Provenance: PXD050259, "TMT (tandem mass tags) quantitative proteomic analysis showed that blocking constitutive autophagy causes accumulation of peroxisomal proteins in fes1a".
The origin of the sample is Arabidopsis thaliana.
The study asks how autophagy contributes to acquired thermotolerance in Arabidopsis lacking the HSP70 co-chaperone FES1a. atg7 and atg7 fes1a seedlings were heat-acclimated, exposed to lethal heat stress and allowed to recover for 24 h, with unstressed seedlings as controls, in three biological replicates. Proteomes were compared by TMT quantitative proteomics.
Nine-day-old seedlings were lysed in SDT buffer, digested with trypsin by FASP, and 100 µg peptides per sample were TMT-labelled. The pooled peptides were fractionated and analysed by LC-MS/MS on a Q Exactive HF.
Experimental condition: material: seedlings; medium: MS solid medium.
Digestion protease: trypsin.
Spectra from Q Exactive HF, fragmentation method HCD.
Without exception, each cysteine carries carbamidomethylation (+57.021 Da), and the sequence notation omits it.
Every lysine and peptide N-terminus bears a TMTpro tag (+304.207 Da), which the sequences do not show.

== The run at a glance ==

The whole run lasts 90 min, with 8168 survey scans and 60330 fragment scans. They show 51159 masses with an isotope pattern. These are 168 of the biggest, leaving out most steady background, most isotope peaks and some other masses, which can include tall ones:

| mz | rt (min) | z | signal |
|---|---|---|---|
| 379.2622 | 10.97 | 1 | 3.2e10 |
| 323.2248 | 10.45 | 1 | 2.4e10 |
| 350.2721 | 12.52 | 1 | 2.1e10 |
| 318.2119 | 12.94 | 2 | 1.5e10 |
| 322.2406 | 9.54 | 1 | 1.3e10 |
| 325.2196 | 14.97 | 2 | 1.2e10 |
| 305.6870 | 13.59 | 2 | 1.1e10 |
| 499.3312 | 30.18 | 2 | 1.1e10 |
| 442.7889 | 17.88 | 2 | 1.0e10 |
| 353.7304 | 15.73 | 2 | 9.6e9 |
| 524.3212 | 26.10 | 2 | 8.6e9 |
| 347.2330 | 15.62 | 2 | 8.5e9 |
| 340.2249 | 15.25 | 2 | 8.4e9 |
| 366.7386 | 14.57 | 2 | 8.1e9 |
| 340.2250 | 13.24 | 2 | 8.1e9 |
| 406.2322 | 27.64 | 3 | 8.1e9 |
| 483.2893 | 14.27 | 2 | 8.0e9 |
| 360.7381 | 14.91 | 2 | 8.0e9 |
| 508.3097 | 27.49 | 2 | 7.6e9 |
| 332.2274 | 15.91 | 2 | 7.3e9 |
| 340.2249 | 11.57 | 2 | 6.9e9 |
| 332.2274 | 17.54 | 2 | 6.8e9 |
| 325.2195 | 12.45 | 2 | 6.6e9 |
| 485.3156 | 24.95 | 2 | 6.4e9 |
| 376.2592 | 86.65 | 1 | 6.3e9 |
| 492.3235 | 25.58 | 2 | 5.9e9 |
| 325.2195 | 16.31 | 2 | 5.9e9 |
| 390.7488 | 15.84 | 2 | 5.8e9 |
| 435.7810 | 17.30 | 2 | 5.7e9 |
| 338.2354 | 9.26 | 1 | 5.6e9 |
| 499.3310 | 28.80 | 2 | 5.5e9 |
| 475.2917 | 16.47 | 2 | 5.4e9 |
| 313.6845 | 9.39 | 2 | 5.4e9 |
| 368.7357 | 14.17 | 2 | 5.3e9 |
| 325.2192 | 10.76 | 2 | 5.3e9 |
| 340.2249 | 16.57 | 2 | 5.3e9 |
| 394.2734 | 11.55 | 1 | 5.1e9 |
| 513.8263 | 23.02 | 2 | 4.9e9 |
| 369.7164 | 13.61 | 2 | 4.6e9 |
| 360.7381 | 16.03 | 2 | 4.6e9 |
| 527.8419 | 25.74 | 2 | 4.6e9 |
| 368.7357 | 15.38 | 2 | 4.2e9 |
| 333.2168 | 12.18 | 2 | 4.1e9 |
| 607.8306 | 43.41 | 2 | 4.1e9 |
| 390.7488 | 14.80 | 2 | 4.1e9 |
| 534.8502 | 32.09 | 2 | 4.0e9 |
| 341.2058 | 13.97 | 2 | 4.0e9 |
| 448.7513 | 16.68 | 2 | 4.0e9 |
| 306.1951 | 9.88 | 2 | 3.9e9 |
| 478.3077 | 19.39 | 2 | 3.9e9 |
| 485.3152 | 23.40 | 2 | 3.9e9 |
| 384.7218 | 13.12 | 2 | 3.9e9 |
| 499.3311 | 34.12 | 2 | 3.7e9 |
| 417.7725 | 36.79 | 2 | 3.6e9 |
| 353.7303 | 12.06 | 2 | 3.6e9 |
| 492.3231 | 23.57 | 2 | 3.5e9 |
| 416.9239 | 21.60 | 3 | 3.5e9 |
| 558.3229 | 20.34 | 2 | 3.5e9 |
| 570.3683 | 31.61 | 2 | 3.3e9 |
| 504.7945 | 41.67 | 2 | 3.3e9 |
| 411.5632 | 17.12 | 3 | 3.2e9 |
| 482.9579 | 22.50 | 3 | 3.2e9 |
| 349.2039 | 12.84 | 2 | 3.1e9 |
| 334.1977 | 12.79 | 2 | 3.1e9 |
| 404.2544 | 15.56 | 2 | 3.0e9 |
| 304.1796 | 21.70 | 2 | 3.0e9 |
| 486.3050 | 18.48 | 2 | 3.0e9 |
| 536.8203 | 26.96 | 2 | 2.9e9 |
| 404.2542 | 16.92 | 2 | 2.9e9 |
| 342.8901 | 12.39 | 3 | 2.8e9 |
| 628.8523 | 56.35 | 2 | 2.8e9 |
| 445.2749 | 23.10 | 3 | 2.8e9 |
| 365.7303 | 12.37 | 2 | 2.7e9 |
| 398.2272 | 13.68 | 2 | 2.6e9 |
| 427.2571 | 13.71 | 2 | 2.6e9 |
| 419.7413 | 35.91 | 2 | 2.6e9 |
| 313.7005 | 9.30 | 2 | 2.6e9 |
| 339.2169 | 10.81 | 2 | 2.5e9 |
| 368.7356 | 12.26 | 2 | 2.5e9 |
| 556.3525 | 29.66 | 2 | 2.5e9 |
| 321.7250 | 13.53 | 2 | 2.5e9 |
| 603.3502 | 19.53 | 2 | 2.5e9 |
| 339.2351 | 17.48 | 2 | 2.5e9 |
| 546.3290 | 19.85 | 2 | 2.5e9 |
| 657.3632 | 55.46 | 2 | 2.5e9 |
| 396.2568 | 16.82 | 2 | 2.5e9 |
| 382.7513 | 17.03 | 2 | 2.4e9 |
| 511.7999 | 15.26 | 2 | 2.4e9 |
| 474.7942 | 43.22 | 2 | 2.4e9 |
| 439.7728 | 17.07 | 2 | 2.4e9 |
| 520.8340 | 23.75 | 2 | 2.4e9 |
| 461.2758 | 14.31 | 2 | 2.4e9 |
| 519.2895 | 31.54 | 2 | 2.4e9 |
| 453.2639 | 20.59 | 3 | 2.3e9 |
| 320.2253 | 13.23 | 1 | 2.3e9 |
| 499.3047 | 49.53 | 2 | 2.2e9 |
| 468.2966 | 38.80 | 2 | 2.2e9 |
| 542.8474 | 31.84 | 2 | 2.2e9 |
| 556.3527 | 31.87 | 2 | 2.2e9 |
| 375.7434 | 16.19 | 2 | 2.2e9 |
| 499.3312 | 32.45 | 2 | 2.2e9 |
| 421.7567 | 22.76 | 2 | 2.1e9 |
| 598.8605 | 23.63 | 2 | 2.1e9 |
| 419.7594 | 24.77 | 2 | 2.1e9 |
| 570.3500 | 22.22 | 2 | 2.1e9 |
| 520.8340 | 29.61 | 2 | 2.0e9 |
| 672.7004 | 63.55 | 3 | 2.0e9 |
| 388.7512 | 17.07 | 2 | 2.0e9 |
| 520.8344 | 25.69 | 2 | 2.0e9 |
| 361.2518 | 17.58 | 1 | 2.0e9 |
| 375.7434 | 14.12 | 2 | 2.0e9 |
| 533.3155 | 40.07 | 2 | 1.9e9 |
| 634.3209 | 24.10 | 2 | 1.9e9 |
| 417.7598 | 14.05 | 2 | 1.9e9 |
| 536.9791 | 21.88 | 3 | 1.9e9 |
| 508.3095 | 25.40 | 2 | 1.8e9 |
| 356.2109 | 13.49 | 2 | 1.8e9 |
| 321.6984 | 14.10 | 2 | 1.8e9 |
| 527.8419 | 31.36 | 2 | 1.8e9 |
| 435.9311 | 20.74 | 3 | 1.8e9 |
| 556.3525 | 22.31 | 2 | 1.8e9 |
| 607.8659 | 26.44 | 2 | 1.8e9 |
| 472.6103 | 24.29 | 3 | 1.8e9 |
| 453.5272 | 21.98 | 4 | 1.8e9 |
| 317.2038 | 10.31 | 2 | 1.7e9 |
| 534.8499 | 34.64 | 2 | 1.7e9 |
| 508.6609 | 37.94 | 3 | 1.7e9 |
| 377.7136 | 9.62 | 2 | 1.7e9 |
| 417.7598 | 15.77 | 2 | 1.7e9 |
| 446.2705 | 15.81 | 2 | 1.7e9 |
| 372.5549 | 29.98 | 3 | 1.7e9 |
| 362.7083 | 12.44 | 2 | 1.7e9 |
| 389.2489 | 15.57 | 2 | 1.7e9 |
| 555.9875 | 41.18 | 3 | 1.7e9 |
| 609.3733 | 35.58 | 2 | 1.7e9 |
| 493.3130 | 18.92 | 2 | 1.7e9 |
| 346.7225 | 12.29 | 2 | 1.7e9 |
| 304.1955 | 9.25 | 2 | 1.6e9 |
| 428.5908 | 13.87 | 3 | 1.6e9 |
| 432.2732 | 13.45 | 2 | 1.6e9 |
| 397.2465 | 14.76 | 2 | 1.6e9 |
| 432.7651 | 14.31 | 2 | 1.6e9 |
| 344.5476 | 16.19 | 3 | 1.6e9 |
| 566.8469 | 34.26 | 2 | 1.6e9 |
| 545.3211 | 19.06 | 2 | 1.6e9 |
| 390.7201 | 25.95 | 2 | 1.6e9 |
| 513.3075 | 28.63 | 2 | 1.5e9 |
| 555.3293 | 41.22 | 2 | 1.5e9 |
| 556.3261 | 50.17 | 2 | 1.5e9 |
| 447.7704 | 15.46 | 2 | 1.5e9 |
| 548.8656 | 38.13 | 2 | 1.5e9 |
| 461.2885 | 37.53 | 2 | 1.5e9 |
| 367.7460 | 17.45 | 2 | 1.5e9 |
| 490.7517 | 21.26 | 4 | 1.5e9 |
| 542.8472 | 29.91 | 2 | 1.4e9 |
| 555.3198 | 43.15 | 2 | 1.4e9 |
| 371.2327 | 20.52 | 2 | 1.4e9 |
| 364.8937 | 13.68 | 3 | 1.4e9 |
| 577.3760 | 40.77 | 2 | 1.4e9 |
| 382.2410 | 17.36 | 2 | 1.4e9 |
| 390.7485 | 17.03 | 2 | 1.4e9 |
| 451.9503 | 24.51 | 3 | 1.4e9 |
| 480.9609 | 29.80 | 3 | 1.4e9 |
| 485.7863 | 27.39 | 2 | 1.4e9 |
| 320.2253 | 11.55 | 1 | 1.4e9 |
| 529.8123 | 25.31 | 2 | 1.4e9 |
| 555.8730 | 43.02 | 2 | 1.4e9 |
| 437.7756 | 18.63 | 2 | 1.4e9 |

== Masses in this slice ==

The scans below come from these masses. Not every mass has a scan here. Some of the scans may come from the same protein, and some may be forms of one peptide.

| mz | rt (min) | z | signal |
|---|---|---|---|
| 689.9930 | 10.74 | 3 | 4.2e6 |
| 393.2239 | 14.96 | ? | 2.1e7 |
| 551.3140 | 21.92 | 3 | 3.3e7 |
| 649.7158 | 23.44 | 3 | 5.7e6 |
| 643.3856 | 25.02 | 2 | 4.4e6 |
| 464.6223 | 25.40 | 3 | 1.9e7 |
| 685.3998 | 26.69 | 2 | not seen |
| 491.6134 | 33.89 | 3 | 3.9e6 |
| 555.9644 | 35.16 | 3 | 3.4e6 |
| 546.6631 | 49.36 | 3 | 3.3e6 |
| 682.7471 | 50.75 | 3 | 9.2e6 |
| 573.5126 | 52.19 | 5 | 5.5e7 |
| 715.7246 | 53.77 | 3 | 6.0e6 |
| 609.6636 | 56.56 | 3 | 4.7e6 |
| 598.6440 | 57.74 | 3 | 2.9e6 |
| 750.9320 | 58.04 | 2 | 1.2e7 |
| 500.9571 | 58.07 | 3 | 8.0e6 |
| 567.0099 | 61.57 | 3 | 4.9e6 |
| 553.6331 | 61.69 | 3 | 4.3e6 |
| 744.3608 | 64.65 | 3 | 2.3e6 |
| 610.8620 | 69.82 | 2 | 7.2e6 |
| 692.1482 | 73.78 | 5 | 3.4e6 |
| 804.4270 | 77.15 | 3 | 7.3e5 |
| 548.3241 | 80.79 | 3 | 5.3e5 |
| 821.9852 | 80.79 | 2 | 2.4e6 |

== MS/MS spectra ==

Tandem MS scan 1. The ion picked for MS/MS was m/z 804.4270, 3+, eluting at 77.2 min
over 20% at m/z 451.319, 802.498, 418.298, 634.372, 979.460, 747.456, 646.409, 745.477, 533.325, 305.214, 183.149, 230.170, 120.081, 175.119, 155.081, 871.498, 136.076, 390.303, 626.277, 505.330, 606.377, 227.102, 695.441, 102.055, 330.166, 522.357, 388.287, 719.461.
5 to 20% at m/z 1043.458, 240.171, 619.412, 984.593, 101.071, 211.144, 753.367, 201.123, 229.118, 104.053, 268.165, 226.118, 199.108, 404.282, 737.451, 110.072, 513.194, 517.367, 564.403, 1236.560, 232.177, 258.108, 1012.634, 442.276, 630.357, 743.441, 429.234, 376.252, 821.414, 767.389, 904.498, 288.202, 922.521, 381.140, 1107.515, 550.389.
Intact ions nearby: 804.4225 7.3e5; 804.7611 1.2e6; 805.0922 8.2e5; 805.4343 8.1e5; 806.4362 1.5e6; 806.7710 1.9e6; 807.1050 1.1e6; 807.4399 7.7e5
Potential peptides:
1) LDLVGPIVEQPEYNM[Oxidation]FAR, 90%
Source protein: Probable voltage-gated potassium channel subunit beta (KAB1, O23016)
Peak labels: y1 175.119, y8 1043.458, b1 418.298, b2 533.325, b3 646.409, b4 745.477, b5 802.498, b7 1012.634, y6-CH4SO 753.367, y8-CH4SO 979.460, y9-CH4SO 1107.515, y10-CH4SO 1236.560, a1 390.303, a2 505.330, int(GPI) 268.165, immonium Q 101.071, immonium E 102.055, immonium M 104.053, immonium F 120.081, immonium Y 136.076, tag ion 305.214

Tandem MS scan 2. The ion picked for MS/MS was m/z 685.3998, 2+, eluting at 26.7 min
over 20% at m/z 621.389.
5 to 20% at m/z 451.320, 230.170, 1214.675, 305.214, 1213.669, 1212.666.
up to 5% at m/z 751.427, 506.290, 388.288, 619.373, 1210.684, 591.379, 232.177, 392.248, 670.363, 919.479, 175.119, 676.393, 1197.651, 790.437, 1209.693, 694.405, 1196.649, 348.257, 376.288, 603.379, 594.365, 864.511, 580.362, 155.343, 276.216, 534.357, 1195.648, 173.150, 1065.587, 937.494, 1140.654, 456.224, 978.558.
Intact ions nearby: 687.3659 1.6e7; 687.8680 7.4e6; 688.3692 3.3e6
Potential peptides:
1) SNIGNEK, 99%
Source protein: Protein SLOW WALKER 2 (SWA2, F4IDC2)
Peak labels: y1 451.320, y2 580.362, y3 694.405, y4 751.427, y5 864.511, y6 978.558, b1 392.248, b2 506.290, b3 619.373, b4 676.393, b5 790.437, b6 919.479, a3 591.379, tag ion 305.214

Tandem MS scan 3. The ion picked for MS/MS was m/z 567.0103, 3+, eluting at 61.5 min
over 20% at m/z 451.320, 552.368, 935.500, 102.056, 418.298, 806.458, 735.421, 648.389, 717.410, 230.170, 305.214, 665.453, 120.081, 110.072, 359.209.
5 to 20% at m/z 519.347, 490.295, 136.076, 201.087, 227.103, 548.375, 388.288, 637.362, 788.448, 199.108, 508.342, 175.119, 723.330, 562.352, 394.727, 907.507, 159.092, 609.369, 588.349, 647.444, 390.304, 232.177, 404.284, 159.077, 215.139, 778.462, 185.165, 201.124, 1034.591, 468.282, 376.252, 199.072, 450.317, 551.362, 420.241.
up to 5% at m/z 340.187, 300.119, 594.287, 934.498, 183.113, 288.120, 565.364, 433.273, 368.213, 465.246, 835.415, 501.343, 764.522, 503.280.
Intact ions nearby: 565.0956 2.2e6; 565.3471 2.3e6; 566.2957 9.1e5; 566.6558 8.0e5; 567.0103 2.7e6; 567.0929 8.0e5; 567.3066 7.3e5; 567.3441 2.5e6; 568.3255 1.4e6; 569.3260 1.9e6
Potential peptides:
1) LTESAEVLTK, 99%
Source protein: Pentatricopeptide repeat-containing protein At1g10270 (GRP23, Q9SY69)
Peak labels: y1 451.320, y2 552.368, y3 665.453, y4 764.522, b1 418.298, b2 519.347, b3 648.389, b4 735.421, b5 806.458, b6 935.500, y3-H2O 647.444, b4-H2O 717.410, b5-H2O 788.448, a1 390.304, a5 778.462, a6 907.507, int(SA) 159.077, int(AE) 201.087, int(LT) 215.139, int(ESA) 288.120, immonium E 102.056, tag ion 305.214

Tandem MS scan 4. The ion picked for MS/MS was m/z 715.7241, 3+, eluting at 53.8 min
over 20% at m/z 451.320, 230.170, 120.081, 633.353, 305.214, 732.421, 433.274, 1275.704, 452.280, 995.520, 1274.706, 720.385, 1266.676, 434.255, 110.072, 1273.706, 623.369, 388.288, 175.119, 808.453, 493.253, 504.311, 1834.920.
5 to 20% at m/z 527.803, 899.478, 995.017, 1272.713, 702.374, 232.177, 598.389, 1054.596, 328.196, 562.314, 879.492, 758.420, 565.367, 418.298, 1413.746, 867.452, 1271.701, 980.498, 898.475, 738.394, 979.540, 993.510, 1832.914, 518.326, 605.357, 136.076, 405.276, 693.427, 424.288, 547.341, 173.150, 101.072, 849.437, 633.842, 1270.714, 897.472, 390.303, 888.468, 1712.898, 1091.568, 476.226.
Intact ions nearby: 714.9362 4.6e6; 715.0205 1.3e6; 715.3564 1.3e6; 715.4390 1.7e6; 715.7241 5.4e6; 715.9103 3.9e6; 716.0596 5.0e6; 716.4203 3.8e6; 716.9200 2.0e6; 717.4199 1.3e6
Potential peptides:
1) QAEVFPDKENFGR, 99%
Source protein: Methylcrotonoyl-CoA carboxylase beta chain, mitochondrial (MCCB, Q9LDD8)
Peak labels: y1 175.119, y4 493.253, y6 1054.596, y6 2+ 527.803, y8 1266.676, y8 2+ 633.842, y9 1413.746, y12 1712.898, b1 433.274, b2 504.311, b3 633.353, b4 732.421, b5 879.492, b7 1091.568, y4-NH3 476.226, a1 405.276, a3 605.357, immonium Q 101.072, immonium F 120.081, tag ion 305.214

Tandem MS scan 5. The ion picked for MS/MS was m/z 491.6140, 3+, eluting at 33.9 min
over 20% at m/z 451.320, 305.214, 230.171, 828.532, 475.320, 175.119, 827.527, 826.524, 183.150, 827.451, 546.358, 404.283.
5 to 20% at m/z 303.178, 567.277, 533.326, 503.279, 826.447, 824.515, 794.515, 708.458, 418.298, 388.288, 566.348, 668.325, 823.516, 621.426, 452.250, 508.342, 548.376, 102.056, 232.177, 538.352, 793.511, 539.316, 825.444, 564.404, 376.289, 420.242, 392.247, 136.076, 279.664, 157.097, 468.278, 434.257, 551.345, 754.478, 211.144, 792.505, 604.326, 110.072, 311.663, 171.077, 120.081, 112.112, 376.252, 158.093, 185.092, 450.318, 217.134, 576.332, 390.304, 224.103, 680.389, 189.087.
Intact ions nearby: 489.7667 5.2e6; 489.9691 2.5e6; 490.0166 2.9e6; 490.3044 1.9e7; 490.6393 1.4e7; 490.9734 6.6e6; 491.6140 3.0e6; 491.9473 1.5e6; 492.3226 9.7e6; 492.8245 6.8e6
Potential peptides:
1) M[Oxidation]DTPSGIK, 99%
Source protein: 1,4-alpha-glucan-branching enzyme 2-1, chloroplastic/amyloplastic (SBE2.1, O23647) (or a close relative)
Peak labels: y1 451.320, y2 564.404, y3 621.426, y4 708.458, b1 452.250, b2 567.277, b3 668.325, b2-CH4SO 503.279, b3-CH4SO 604.326, tag ion 305.214

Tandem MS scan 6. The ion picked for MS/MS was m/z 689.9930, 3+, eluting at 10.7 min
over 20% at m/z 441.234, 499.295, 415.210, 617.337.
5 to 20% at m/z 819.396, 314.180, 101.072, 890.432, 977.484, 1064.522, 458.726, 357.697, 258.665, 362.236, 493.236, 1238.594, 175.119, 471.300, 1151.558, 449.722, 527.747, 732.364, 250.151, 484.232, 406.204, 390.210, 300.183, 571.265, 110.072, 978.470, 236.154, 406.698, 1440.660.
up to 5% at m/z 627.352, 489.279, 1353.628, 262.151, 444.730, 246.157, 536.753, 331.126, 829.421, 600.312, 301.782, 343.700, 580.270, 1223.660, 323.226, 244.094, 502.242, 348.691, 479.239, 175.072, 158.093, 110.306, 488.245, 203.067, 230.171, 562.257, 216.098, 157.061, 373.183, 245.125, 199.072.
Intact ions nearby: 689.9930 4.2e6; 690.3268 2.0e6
Potential peptides:
1) GHQSDSSSSASDQVQSR as its M+1 isotope, 99%
Source protein: 1,4-alpha-glucan-branching enzyme 2-1, chloroplastic/amyloplastic (SBE2.1, O23647)
Peak labels: y1 175.119, y2 262.151, y3 390.210, y4 489.279, y5 617.337, y6 732.364, y7 819.396, y8 890.432, b1 362.236, b2 499.295, b2 2+ 250.151, b3 627.352, b3 2+ 314.180, b4 2+ 357.697, b5 2+ 415.210, b6 2+ 458.726, b7 2+ 502.242, y1-NH3 158.093, y2-NH3 245.125, y3-NH3 373.183, y5-NH3 600.312, b4-H2O 2+ 348.691, b5-H2O 2+ 406.204, b5-NH3 2+ 406.698, b6-H2O 2+ 449.722, b7-H2O 2+ 493.236, b8-H2O 2+ 536.753, b9-H2O 2+ 580.270, a2 471.300, int(SS-H2O) 157.061, int(SS) 175.072, int(SD) 203.067, int(QS) 216.098, int(DQ) 244.094, int(QSD) 331.126, immonium Q 101.072, immonium H 110.072

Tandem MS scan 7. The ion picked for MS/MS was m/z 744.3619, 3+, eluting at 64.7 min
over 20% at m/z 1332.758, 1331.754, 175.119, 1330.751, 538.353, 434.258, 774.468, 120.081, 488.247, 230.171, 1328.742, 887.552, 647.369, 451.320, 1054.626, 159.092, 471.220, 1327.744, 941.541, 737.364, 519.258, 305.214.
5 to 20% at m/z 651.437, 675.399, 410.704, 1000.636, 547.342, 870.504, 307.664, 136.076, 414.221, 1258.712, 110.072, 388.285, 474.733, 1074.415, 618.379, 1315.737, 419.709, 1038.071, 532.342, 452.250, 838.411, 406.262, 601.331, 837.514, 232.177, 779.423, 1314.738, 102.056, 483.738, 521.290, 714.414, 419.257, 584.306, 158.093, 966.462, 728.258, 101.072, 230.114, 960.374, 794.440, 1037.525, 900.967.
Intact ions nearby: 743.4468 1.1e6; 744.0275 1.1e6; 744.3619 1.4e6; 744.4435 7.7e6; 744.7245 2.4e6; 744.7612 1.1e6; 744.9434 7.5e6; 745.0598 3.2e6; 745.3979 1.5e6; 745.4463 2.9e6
Potential peptides:
1) DHGVNFFDNAEVYANGR as its M+2 isotope, 30%
2) something unlisted, 70%
Source protein: Probable voltage-gated potassium channel subunit beta (KAB1, O23016), if the peptide is right
Peak labels: y1 175.119, b3 2+ 307.664, b5 2+ 414.221, y1-NH3 158.093, immonium E 102.056, immonium H 110.072, immonium F 120.081, immonium Y 136.076, tag ion 305.214

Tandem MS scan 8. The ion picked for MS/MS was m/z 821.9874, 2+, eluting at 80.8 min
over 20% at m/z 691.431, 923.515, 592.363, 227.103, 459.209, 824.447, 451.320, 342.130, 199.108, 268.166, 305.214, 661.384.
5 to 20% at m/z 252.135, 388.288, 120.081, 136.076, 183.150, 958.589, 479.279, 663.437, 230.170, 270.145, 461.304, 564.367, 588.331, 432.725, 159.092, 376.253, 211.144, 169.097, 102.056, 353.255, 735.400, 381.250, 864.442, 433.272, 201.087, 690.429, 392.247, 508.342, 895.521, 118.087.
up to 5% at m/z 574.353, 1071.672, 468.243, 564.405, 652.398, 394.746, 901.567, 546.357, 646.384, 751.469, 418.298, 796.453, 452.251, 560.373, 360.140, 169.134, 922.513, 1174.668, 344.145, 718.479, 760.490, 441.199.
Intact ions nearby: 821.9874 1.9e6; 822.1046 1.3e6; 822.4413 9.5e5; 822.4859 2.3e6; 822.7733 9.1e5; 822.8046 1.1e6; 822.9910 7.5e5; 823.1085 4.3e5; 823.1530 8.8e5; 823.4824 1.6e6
Potential peptides:
1) SSLVPIGLLPEDV, 99%
Source protein: 1,4-alpha-glucan-branching enzyme 2-1, chloroplastic/amyloplastic (SBE2.1, O23647)
Peak labels: y1 118.087, y4 459.209, b1 392.247, b2 479.279, b3 592.363, b4 691.431, b6 901.567, b7 958.589, b8 1071.672, y3-H2O 344.145, y4-H2O 441.199, b3-H2O 574.353, a3 564.367, a4 663.437, int(PIG) 268.166, int(PED) 342.130, int(PIGL) 381.250, immonium E 102.056, tag ion 305.214

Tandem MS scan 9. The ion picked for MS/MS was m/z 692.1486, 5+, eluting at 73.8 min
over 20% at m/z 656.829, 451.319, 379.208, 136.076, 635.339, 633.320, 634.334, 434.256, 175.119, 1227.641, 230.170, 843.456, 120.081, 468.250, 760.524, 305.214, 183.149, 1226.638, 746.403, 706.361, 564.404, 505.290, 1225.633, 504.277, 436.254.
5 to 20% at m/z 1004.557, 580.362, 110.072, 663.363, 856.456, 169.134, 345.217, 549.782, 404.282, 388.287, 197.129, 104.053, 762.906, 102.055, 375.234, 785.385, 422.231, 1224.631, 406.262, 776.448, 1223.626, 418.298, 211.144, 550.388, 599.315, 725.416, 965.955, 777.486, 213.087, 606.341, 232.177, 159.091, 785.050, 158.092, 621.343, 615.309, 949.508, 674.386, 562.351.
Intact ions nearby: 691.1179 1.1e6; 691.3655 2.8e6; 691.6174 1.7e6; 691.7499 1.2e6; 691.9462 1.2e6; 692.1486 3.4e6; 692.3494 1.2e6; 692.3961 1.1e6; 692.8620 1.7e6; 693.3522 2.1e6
Potential peptides:
1) RLDMDYVDVLYCHRPDASTPIEETVR as its M+2 isotope, 98%
Source protein: Probable voltage-gated potassium channel subunit beta (KAB1, O23016)
Peak labels: y1 175.119, y3 375.234, y4 504.277, y5 633.320, y6 746.403, y7 843.456, y7 2+ 422.231, y16 2+ 965.955, b3 2+ 345.217, b5 2+ 468.250, b6 2+ 549.782, b7 2+ 599.315, b8 2+ 656.829, b9 2+ 706.361, b10 2+ 762.906, b16 3+ 785.050, y1-NH3 158.092, y5-H2O 615.309, immonium E 102.055, immonium M 104.053, immonium H 110.072, immonium Y 136.076, tag ion 305.214, b16 3+ isotope 785.385

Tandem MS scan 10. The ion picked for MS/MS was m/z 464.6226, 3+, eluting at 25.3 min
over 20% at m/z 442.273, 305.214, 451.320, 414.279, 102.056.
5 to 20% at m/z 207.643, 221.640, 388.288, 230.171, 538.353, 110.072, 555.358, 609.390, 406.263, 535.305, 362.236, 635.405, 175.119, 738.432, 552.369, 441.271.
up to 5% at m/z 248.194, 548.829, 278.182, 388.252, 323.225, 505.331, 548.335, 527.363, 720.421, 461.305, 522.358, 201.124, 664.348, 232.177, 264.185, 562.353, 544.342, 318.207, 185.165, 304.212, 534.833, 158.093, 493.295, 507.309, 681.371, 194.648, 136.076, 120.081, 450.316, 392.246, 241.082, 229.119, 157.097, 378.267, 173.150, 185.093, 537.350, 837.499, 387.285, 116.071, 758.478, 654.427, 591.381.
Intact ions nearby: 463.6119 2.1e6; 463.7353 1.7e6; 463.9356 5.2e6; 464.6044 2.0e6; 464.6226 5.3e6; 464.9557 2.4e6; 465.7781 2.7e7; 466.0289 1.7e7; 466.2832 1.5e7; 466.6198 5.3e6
Potential peptides:
1) HIVEGTK, 99%
Source protein: Probable voltage-gated potassium channel subunit beta (KAB1, O23016)
Peak labels: y1 451.320, y2 552.369, y3 609.390, y4 738.432, y5 837.499, b1 442.273, b1 2+ 221.640, b2 555.358, b2 2+ 278.182, b3 654.427, y3-H2O 591.381, y4-H2O 720.421, b2-H2O 537.350, a1 414.279, a2 527.363, int(VE-CO) 201.124, int(VE) 229.119, immonium E 102.056, immonium H 110.072, tag ion 305.214

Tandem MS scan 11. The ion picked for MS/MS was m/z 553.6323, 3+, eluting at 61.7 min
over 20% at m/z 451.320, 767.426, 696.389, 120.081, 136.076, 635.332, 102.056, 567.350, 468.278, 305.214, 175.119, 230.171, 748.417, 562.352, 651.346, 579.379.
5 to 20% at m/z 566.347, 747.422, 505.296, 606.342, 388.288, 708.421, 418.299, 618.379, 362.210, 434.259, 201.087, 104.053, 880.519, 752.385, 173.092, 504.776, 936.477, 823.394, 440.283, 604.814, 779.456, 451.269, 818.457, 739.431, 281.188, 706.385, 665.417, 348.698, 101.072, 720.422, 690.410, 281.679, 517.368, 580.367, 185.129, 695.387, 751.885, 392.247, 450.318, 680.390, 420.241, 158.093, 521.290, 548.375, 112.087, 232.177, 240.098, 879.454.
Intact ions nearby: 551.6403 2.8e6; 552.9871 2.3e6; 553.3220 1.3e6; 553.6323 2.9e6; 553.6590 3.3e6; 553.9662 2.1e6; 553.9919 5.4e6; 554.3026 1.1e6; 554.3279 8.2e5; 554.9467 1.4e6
Potential peptides:
1) RFDLGDAEYLR, 95%
Source protein: 1,4-alpha-glucan-branching enzyme 2-1, chloroplastic/amyloplastic (SBE2.1, O23647)
Peak labels: y1 175.119, y3 451.269, y5 651.346, y7 823.394, y8 936.477, b3 2+ 362.210, b6 2+ 504.776, b8 2+ 604.814, y1-NH3 158.093, b3-NH3 706.385, immonium E 102.056, immonium R-NH3 112.087, immonium F 120.081, immonium Y 136.076, tag ion 305.214
Further peaks fit a co-eluting peptide: YVEALAEQK, 3+, precursor 553.66. Ions: y1 451.320, b2 567.350, y2 579.379, b3 696.389, y3 708.421, b4 767.426, y4 779.456

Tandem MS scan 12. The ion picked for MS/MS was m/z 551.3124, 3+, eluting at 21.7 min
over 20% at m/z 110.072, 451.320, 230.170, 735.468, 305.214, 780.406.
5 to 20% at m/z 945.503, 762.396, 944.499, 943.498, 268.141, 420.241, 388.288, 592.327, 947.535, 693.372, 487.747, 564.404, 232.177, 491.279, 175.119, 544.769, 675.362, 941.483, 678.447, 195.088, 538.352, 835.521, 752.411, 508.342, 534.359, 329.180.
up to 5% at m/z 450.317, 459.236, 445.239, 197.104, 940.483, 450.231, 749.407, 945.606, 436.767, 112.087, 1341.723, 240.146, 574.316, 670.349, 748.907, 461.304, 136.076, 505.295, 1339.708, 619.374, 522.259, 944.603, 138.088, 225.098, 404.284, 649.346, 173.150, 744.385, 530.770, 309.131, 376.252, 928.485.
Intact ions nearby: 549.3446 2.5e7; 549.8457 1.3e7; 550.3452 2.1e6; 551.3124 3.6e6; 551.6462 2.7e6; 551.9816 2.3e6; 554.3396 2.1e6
Potential peptides:
1) DATTSHGNIK, 99%
Source protein: Probable inactive receptor kinase At5g16590 (At5g16590, Q9FMD7)
Peak labels: y1 451.320, y2 564.404, y3 678.447, y4 735.468, y5 2+ 436.767, b1 420.241, b2 491.279, b3 592.327, b4 693.372, b5 780.406, b6 2+ 459.236, b7 2+ 487.747, b8 2+ 544.769, b3-H2O 574.316, b4-H2O 675.362, b5-H2O 762.396, b6-H2O 2+ 450.231, a5 752.411, int(HG) 195.088, int(SH-CO) 197.104, int(SH) 225.098, int(HGN) 309.131, immonium H 110.072, tag ion 305.214

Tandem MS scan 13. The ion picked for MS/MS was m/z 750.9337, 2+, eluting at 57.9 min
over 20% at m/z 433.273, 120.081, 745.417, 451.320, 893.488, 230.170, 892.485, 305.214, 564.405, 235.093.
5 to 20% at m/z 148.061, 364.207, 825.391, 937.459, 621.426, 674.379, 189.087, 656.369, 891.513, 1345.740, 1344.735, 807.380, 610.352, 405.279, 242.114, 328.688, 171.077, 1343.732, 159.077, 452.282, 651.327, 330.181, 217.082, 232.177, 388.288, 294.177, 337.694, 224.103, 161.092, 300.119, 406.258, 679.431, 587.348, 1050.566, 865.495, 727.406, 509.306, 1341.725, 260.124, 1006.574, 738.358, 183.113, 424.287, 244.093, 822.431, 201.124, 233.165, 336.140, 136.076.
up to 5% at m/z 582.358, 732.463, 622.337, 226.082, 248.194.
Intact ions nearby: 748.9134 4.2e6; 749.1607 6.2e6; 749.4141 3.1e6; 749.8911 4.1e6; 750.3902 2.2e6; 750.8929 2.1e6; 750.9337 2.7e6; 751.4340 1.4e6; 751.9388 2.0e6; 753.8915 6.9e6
Potential peptides:
1) FGTPDDLK, 99%
Source protein: 1,4-alpha-glucan-branching enzyme 2-1, chloroplastic/amyloplastic (SBE2.1, O23647)
Peak labels: y1 451.320, y2 564.405, y3 679.431, y5 891.513, b1 452.282, b2 509.306, b3 610.352, b5 822.431, b6 937.459, a1 424.287, a3 582.358, immonium F 120.081, tag ion 305.214
Further peaks fit a co-eluting peptide: SSGDSSINESSFQGLK, 3+, precursor 751.06. Ions: y3 621.426, b4 651.327, b5 738.358, b6 825.391

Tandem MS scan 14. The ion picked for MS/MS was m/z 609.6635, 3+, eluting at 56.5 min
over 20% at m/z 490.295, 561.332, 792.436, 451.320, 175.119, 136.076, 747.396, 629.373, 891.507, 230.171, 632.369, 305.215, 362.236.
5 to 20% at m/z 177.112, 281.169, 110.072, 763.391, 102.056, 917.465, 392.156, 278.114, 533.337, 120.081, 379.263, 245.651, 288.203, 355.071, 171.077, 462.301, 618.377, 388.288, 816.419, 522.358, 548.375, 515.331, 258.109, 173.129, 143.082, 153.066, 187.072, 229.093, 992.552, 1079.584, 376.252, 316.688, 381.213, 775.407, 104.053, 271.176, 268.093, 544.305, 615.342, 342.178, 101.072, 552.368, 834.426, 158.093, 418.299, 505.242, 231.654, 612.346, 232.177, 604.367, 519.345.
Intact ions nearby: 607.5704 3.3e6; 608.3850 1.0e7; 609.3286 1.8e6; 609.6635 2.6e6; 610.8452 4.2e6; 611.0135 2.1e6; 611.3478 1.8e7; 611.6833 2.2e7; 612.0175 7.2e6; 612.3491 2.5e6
Potential peptides:
1) GQAADSTVYNNLIR as its M+1 isotope, 99%
Source protein: Pentatricopeptide repeat-containing protein At1g10270 (GRP23, Q9SY69)
Peak labels: y1 175.119, y2 288.203, y4 515.331, y5 629.373, y6 792.436, y7 891.507, y8 992.552, y9 1079.584, b1 362.236, b2 490.295, b3 561.332, b4 632.369, b5 747.396, b6 834.426, y1-NH3 158.093, y2-NH3 271.176, y5-NH3 612.346, y6-NH3 775.407, b3-NH3 544.305, b4-NH3 615.342, b6-H2O 816.419, b7-H2O 917.465, a2 462.301, a3 533.337, int(AA) 143.082, int(AD) 187.072, int(NN) 229.093, int(AAD) 258.109, int(YN) 278.114, int(NNL) 342.178, int(YNN) 392.156, int(YNNL) 505.242, immonium Q 101.072, immonium Y 136.076, tag ion 305.215

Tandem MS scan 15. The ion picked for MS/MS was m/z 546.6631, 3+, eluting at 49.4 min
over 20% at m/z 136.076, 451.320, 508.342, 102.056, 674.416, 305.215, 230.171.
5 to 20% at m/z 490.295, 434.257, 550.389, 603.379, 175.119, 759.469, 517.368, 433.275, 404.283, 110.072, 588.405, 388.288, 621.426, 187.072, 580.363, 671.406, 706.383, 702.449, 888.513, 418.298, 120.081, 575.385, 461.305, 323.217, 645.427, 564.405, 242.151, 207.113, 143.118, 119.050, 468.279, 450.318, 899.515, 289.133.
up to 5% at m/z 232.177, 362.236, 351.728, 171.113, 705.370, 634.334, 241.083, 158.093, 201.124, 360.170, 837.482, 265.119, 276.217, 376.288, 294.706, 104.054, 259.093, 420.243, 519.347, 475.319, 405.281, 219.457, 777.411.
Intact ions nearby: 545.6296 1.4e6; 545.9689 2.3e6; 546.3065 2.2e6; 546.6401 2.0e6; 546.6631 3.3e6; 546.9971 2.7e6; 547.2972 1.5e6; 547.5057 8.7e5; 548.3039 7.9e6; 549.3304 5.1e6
Potential peptides:
1) VLAGGGEEAVK, 99%
Source protein: Methylcrotonoyl-CoA carboxylase beta chain, mitochondrial (MCCB, Q9LDD8)
Peak labels: y1 451.320, y2 550.389, y3 621.426, b1 404.283, b2 517.368, b3 588.405, b4 645.427, b5 702.449, b6 759.469, b7 888.513, a1 376.288, int(LAG) 242.151, immonium E 102.056, tag ion 305.215

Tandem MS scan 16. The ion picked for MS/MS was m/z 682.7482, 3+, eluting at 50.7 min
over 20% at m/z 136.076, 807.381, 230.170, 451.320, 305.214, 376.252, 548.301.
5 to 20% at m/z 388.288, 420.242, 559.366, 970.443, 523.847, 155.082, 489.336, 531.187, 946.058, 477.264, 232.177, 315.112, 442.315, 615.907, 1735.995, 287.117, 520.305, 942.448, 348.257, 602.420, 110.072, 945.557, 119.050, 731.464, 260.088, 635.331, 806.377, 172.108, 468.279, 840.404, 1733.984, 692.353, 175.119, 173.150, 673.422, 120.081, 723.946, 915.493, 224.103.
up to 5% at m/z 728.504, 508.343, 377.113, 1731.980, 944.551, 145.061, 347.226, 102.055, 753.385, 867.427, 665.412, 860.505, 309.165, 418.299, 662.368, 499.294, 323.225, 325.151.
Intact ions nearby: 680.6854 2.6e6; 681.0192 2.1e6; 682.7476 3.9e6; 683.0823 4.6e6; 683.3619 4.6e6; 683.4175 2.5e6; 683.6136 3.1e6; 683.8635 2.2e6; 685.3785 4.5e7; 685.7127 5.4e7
Potential peptides:
1) ALLEEESSKK, 99%
Source protein: Zinc finger CCCH domain-containing protein 21 (At2g20280, Q9SK74)
Peak labels: y1 451.320, y2 2+ 442.315, b1 376.252, b2 489.336, b3 602.420, b4 731.464, b5 860.505, a1 348.257, immonium E 102.055, tag ion 305.214

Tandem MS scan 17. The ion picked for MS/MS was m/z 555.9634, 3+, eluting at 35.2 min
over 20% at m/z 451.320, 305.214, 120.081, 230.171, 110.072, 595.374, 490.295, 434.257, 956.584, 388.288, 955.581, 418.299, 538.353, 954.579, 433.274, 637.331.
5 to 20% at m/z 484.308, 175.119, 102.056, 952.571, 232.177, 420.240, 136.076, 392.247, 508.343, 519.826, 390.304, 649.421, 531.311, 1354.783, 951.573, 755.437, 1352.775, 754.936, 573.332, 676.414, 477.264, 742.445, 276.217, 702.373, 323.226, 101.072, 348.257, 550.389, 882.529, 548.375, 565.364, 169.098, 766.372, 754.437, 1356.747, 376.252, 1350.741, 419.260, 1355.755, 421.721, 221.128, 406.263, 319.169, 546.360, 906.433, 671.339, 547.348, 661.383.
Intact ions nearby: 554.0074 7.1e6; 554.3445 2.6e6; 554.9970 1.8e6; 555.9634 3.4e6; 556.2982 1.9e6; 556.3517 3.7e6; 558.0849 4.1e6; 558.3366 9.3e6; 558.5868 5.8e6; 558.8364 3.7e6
Potential peptides:
1) QGM[Oxidation]EGTFGSK, 99%
Source protein: Methylcrotonoyl-CoA carboxylase beta chain, mitochondrial (MCCB, Q9LDD8)
Peak labels: y1 451.320, y2 538.353, y3 595.374, y4 742.445, b1 433.274, b2 490.295, b3 637.331, b4 766.372, b3-CH4SO 573.332, b4-CH4SO 702.373, b6-H2O 906.433, immonium Q 101.072, immonium E 102.056, immonium F 120.081, tag ion 305.214

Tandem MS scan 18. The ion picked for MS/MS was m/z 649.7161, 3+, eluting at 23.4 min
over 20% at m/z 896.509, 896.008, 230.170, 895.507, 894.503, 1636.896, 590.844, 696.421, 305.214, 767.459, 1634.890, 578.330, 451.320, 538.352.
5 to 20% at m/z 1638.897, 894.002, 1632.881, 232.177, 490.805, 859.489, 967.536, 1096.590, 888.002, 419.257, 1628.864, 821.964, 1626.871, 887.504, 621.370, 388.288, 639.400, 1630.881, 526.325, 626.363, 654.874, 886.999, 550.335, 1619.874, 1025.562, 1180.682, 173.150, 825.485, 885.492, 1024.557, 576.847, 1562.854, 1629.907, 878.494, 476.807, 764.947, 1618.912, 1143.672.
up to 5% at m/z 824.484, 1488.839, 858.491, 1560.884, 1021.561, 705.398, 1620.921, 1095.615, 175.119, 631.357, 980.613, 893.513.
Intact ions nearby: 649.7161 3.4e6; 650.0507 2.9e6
Potential peptides:
1) NKEAEAGTSK, 99%
Source protein: Zinc finger CCCH domain-containing protein 21 (At2g20280, Q9SK74)
Peak labels: y1 451.320, y2 538.352, y3 639.400, y4 696.421, y5 767.459, y6 896.509, y7 967.536, y8 1096.590, y9 2+ 764.947, b1 419.257, b3 2+ 490.805, b4 2+ 526.325, b5 1180.682, b5 2+ 590.844, b6 2+ 626.363, b7 2+ 654.874, b8 2+ 705.398, y6-H2O 878.494, tag ion 305.214

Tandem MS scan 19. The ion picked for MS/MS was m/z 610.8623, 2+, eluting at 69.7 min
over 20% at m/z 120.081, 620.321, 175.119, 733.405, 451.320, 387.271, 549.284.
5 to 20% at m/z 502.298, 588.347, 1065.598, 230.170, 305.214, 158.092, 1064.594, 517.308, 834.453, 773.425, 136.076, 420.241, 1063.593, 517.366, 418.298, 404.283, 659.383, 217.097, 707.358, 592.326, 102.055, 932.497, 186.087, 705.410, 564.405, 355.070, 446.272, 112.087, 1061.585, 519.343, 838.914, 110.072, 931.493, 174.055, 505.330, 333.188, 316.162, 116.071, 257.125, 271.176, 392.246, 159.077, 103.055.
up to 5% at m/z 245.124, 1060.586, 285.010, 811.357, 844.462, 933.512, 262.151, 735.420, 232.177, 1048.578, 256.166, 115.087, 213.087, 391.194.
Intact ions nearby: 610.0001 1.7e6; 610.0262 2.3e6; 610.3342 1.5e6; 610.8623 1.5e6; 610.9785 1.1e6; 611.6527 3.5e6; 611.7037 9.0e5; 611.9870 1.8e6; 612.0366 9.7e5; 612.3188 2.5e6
Potential peptides:
1) SLVDDVLR, 99%
Source protein: Probable voltage-gated potassium channel subunit beta (KAB1, O23016)
Peak labels: y1 175.119, y3 387.271, y4 502.298, b1 392.246, b2 505.330, b5 834.453, b6 933.512, y1-NH3 158.092, y2-NH3 271.176, immonium R-NH3 112.087, tag ion 305.214

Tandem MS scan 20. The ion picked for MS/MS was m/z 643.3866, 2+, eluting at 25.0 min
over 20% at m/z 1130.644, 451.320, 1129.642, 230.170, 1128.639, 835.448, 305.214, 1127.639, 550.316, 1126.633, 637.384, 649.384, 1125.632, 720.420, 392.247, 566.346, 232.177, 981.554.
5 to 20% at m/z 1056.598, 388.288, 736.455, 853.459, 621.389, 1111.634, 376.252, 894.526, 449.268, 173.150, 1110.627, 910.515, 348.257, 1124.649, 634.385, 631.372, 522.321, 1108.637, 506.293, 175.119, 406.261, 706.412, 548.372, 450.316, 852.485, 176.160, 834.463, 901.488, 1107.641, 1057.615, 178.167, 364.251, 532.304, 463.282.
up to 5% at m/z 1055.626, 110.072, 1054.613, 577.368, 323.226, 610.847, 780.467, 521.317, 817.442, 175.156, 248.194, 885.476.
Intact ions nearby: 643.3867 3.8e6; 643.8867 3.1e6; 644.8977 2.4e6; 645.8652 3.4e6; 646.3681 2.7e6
Potential peptides:
1) SGTVADK, 90%
Source protein: Protein SLOW WALKER 2 (SWA2, F4IDC2)
Peak labels: y1 451.320, y2 566.346, y3 637.384, y4 736.455, y6 894.526, b1 392.247, b2 449.268, b3 550.316, b4 649.384, b5 720.420, b6 835.448, b3-H2O 532.304, b4-H2O 631.372, b6-H2O 817.442, a1 364.251, a3 522.321, a4 621.389, parent-H2O 2+ 634.385, tag ion 305.214

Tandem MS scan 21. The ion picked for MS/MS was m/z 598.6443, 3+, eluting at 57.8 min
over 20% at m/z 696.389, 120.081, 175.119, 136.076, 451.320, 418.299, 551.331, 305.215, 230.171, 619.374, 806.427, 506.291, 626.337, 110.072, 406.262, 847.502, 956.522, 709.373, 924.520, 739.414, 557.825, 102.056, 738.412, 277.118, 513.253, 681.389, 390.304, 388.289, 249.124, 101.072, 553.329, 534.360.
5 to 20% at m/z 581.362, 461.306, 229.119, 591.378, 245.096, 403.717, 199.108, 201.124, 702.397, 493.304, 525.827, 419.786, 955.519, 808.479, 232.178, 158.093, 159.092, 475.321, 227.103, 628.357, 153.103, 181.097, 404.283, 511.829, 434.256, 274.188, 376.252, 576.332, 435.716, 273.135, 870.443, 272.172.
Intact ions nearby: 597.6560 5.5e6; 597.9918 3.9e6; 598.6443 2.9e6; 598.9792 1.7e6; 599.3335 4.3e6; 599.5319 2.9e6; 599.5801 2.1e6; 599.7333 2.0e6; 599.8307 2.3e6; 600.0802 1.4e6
Potential peptides:
1) IYDIDPM[Oxidation]LNSHR, 99%
Source protein: 1,4-alpha-glucan-branching enzyme 2-1, chloroplastic/amyloplastic (SBE2.1, O23647)
Peak labels: y1 175.119, y4 513.253, y5 626.337, y7 2+ 435.716, b1 418.299, b2 581.362, b3 696.389, y1-NH3 158.093, y6-CH4SO 709.373, y7-CH4SO 806.427, y7-CH4SO 2+ 403.717, a1 390.304, immonium H 110.072, immonium Y 136.076, tag ion 305.215

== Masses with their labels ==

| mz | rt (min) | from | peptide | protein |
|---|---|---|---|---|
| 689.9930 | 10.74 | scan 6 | GHQSDSSSSASDQVQSR as its M+1 isotope | SBE2.1 |
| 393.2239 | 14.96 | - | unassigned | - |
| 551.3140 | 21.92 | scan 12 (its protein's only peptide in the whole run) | DATTSHGNIK | At5g16590 (rests on one peptide) |
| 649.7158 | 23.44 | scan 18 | NKEAEAGTSK | At2g20280 |
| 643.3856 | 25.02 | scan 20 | SGTVADK | SWA2 |
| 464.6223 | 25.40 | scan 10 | HIVEGTK | KAB1 |
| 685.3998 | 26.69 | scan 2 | SNIGNEK | SWA2 |
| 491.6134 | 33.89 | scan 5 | M[Oxidation]DTPSGIK | SBE2.1 (or a close relative) |
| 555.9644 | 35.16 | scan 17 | QGM[Oxidation]EGTFGSK | MCCB |
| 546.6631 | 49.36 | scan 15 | VLAGGGEEAVK | MCCB |
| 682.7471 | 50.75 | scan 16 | ALLEEESSKK | At2g20280 |
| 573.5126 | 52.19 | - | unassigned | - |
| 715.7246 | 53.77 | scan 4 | QAEVFPDKENFGR | MCCB |
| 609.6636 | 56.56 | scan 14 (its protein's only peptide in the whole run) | GQAADSTVYNNLIR as its M+1 isotope | GRP23 (rests on one peptide) |
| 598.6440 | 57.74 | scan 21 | IYDIDPM[Oxidation]LNSHR | SBE2.1 |
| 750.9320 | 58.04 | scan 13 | FGTPDDLK | SBE2.1 |
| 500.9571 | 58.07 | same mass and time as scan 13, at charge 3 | FGTPDDLK | SBE2.1 |
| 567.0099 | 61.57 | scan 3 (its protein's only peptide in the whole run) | LTESAEVLTK | GRP23 (rests on one peptide) |
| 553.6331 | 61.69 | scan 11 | RFDLGDAEYLR | SBE2.1 |
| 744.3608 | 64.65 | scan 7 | DHGVNFFDNAEVYANGR as its M+2 isotope (only a guess) | KAB1, if the peptide is right |
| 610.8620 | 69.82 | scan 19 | SLVDDVLR | KAB1 |
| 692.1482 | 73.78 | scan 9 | RLDMDYVDVLYCHRPDASTPIEETVR as its M+2 isotope | KAB1 |
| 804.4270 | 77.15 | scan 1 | LDLVGPIVEQPEYNM[Oxidation]FAR | KAB1 |
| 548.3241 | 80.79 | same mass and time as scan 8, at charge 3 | SSLVPIGLLPEDV | SBE2.1 |
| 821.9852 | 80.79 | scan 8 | SSLVPIGLLPEDV | SBE2.1 |

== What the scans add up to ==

- Scans 1, 9, 10 and 19: 4 peptides of Probable voltage-gated potassium channel subunit beta (KAB1, O23016). These scans cover residues 99-105, 110-135, 169-186 and 242-249 of its 328 residues. Scan 7 may belong here too.
- Scans 2 and 20: 2 peptides of Protein SLOW WALKER 2 (SWA2, F4IDC2). These scans cover residues 75-81 and 210-216 of its 1043 residues.
- Scans 3 and 14: 2 peptides of Pentatricopeptide repeat-containing protein At1g10270 (GRP23, Q9SY69). These scans cover residues 282-295 and 522-531 of its 913 residues.
- Scans 4, 15 and 17: 3 peptides of Methylcrotonoyl-CoA carboxylase beta chain, mitochondrial (MCCB, Q9LDD8). These scans cover residues 82-92, 199-211 and 318-327 of its 587 residues.
- Scans 5, 6, 8, 11, 13 and 21: 6 peptides of 1,4-alpha-glucan-branching enzyme 2-1, chloroplastic/amyloplastic (SBE2.1, O23647). These scans cover residues 74-90, 160-171, 274-281, 392-399, 705-715 and 846-858 of its 858 residues. 1 of the peptides could also come from a close relative.
- Scans 16 and 18: 2 peptides of Zinc finger CCCH domain-containing protein 21 (At2g20280, Q9SK74). These scans cover residues 208-217 and 308-317 of its 371 residues.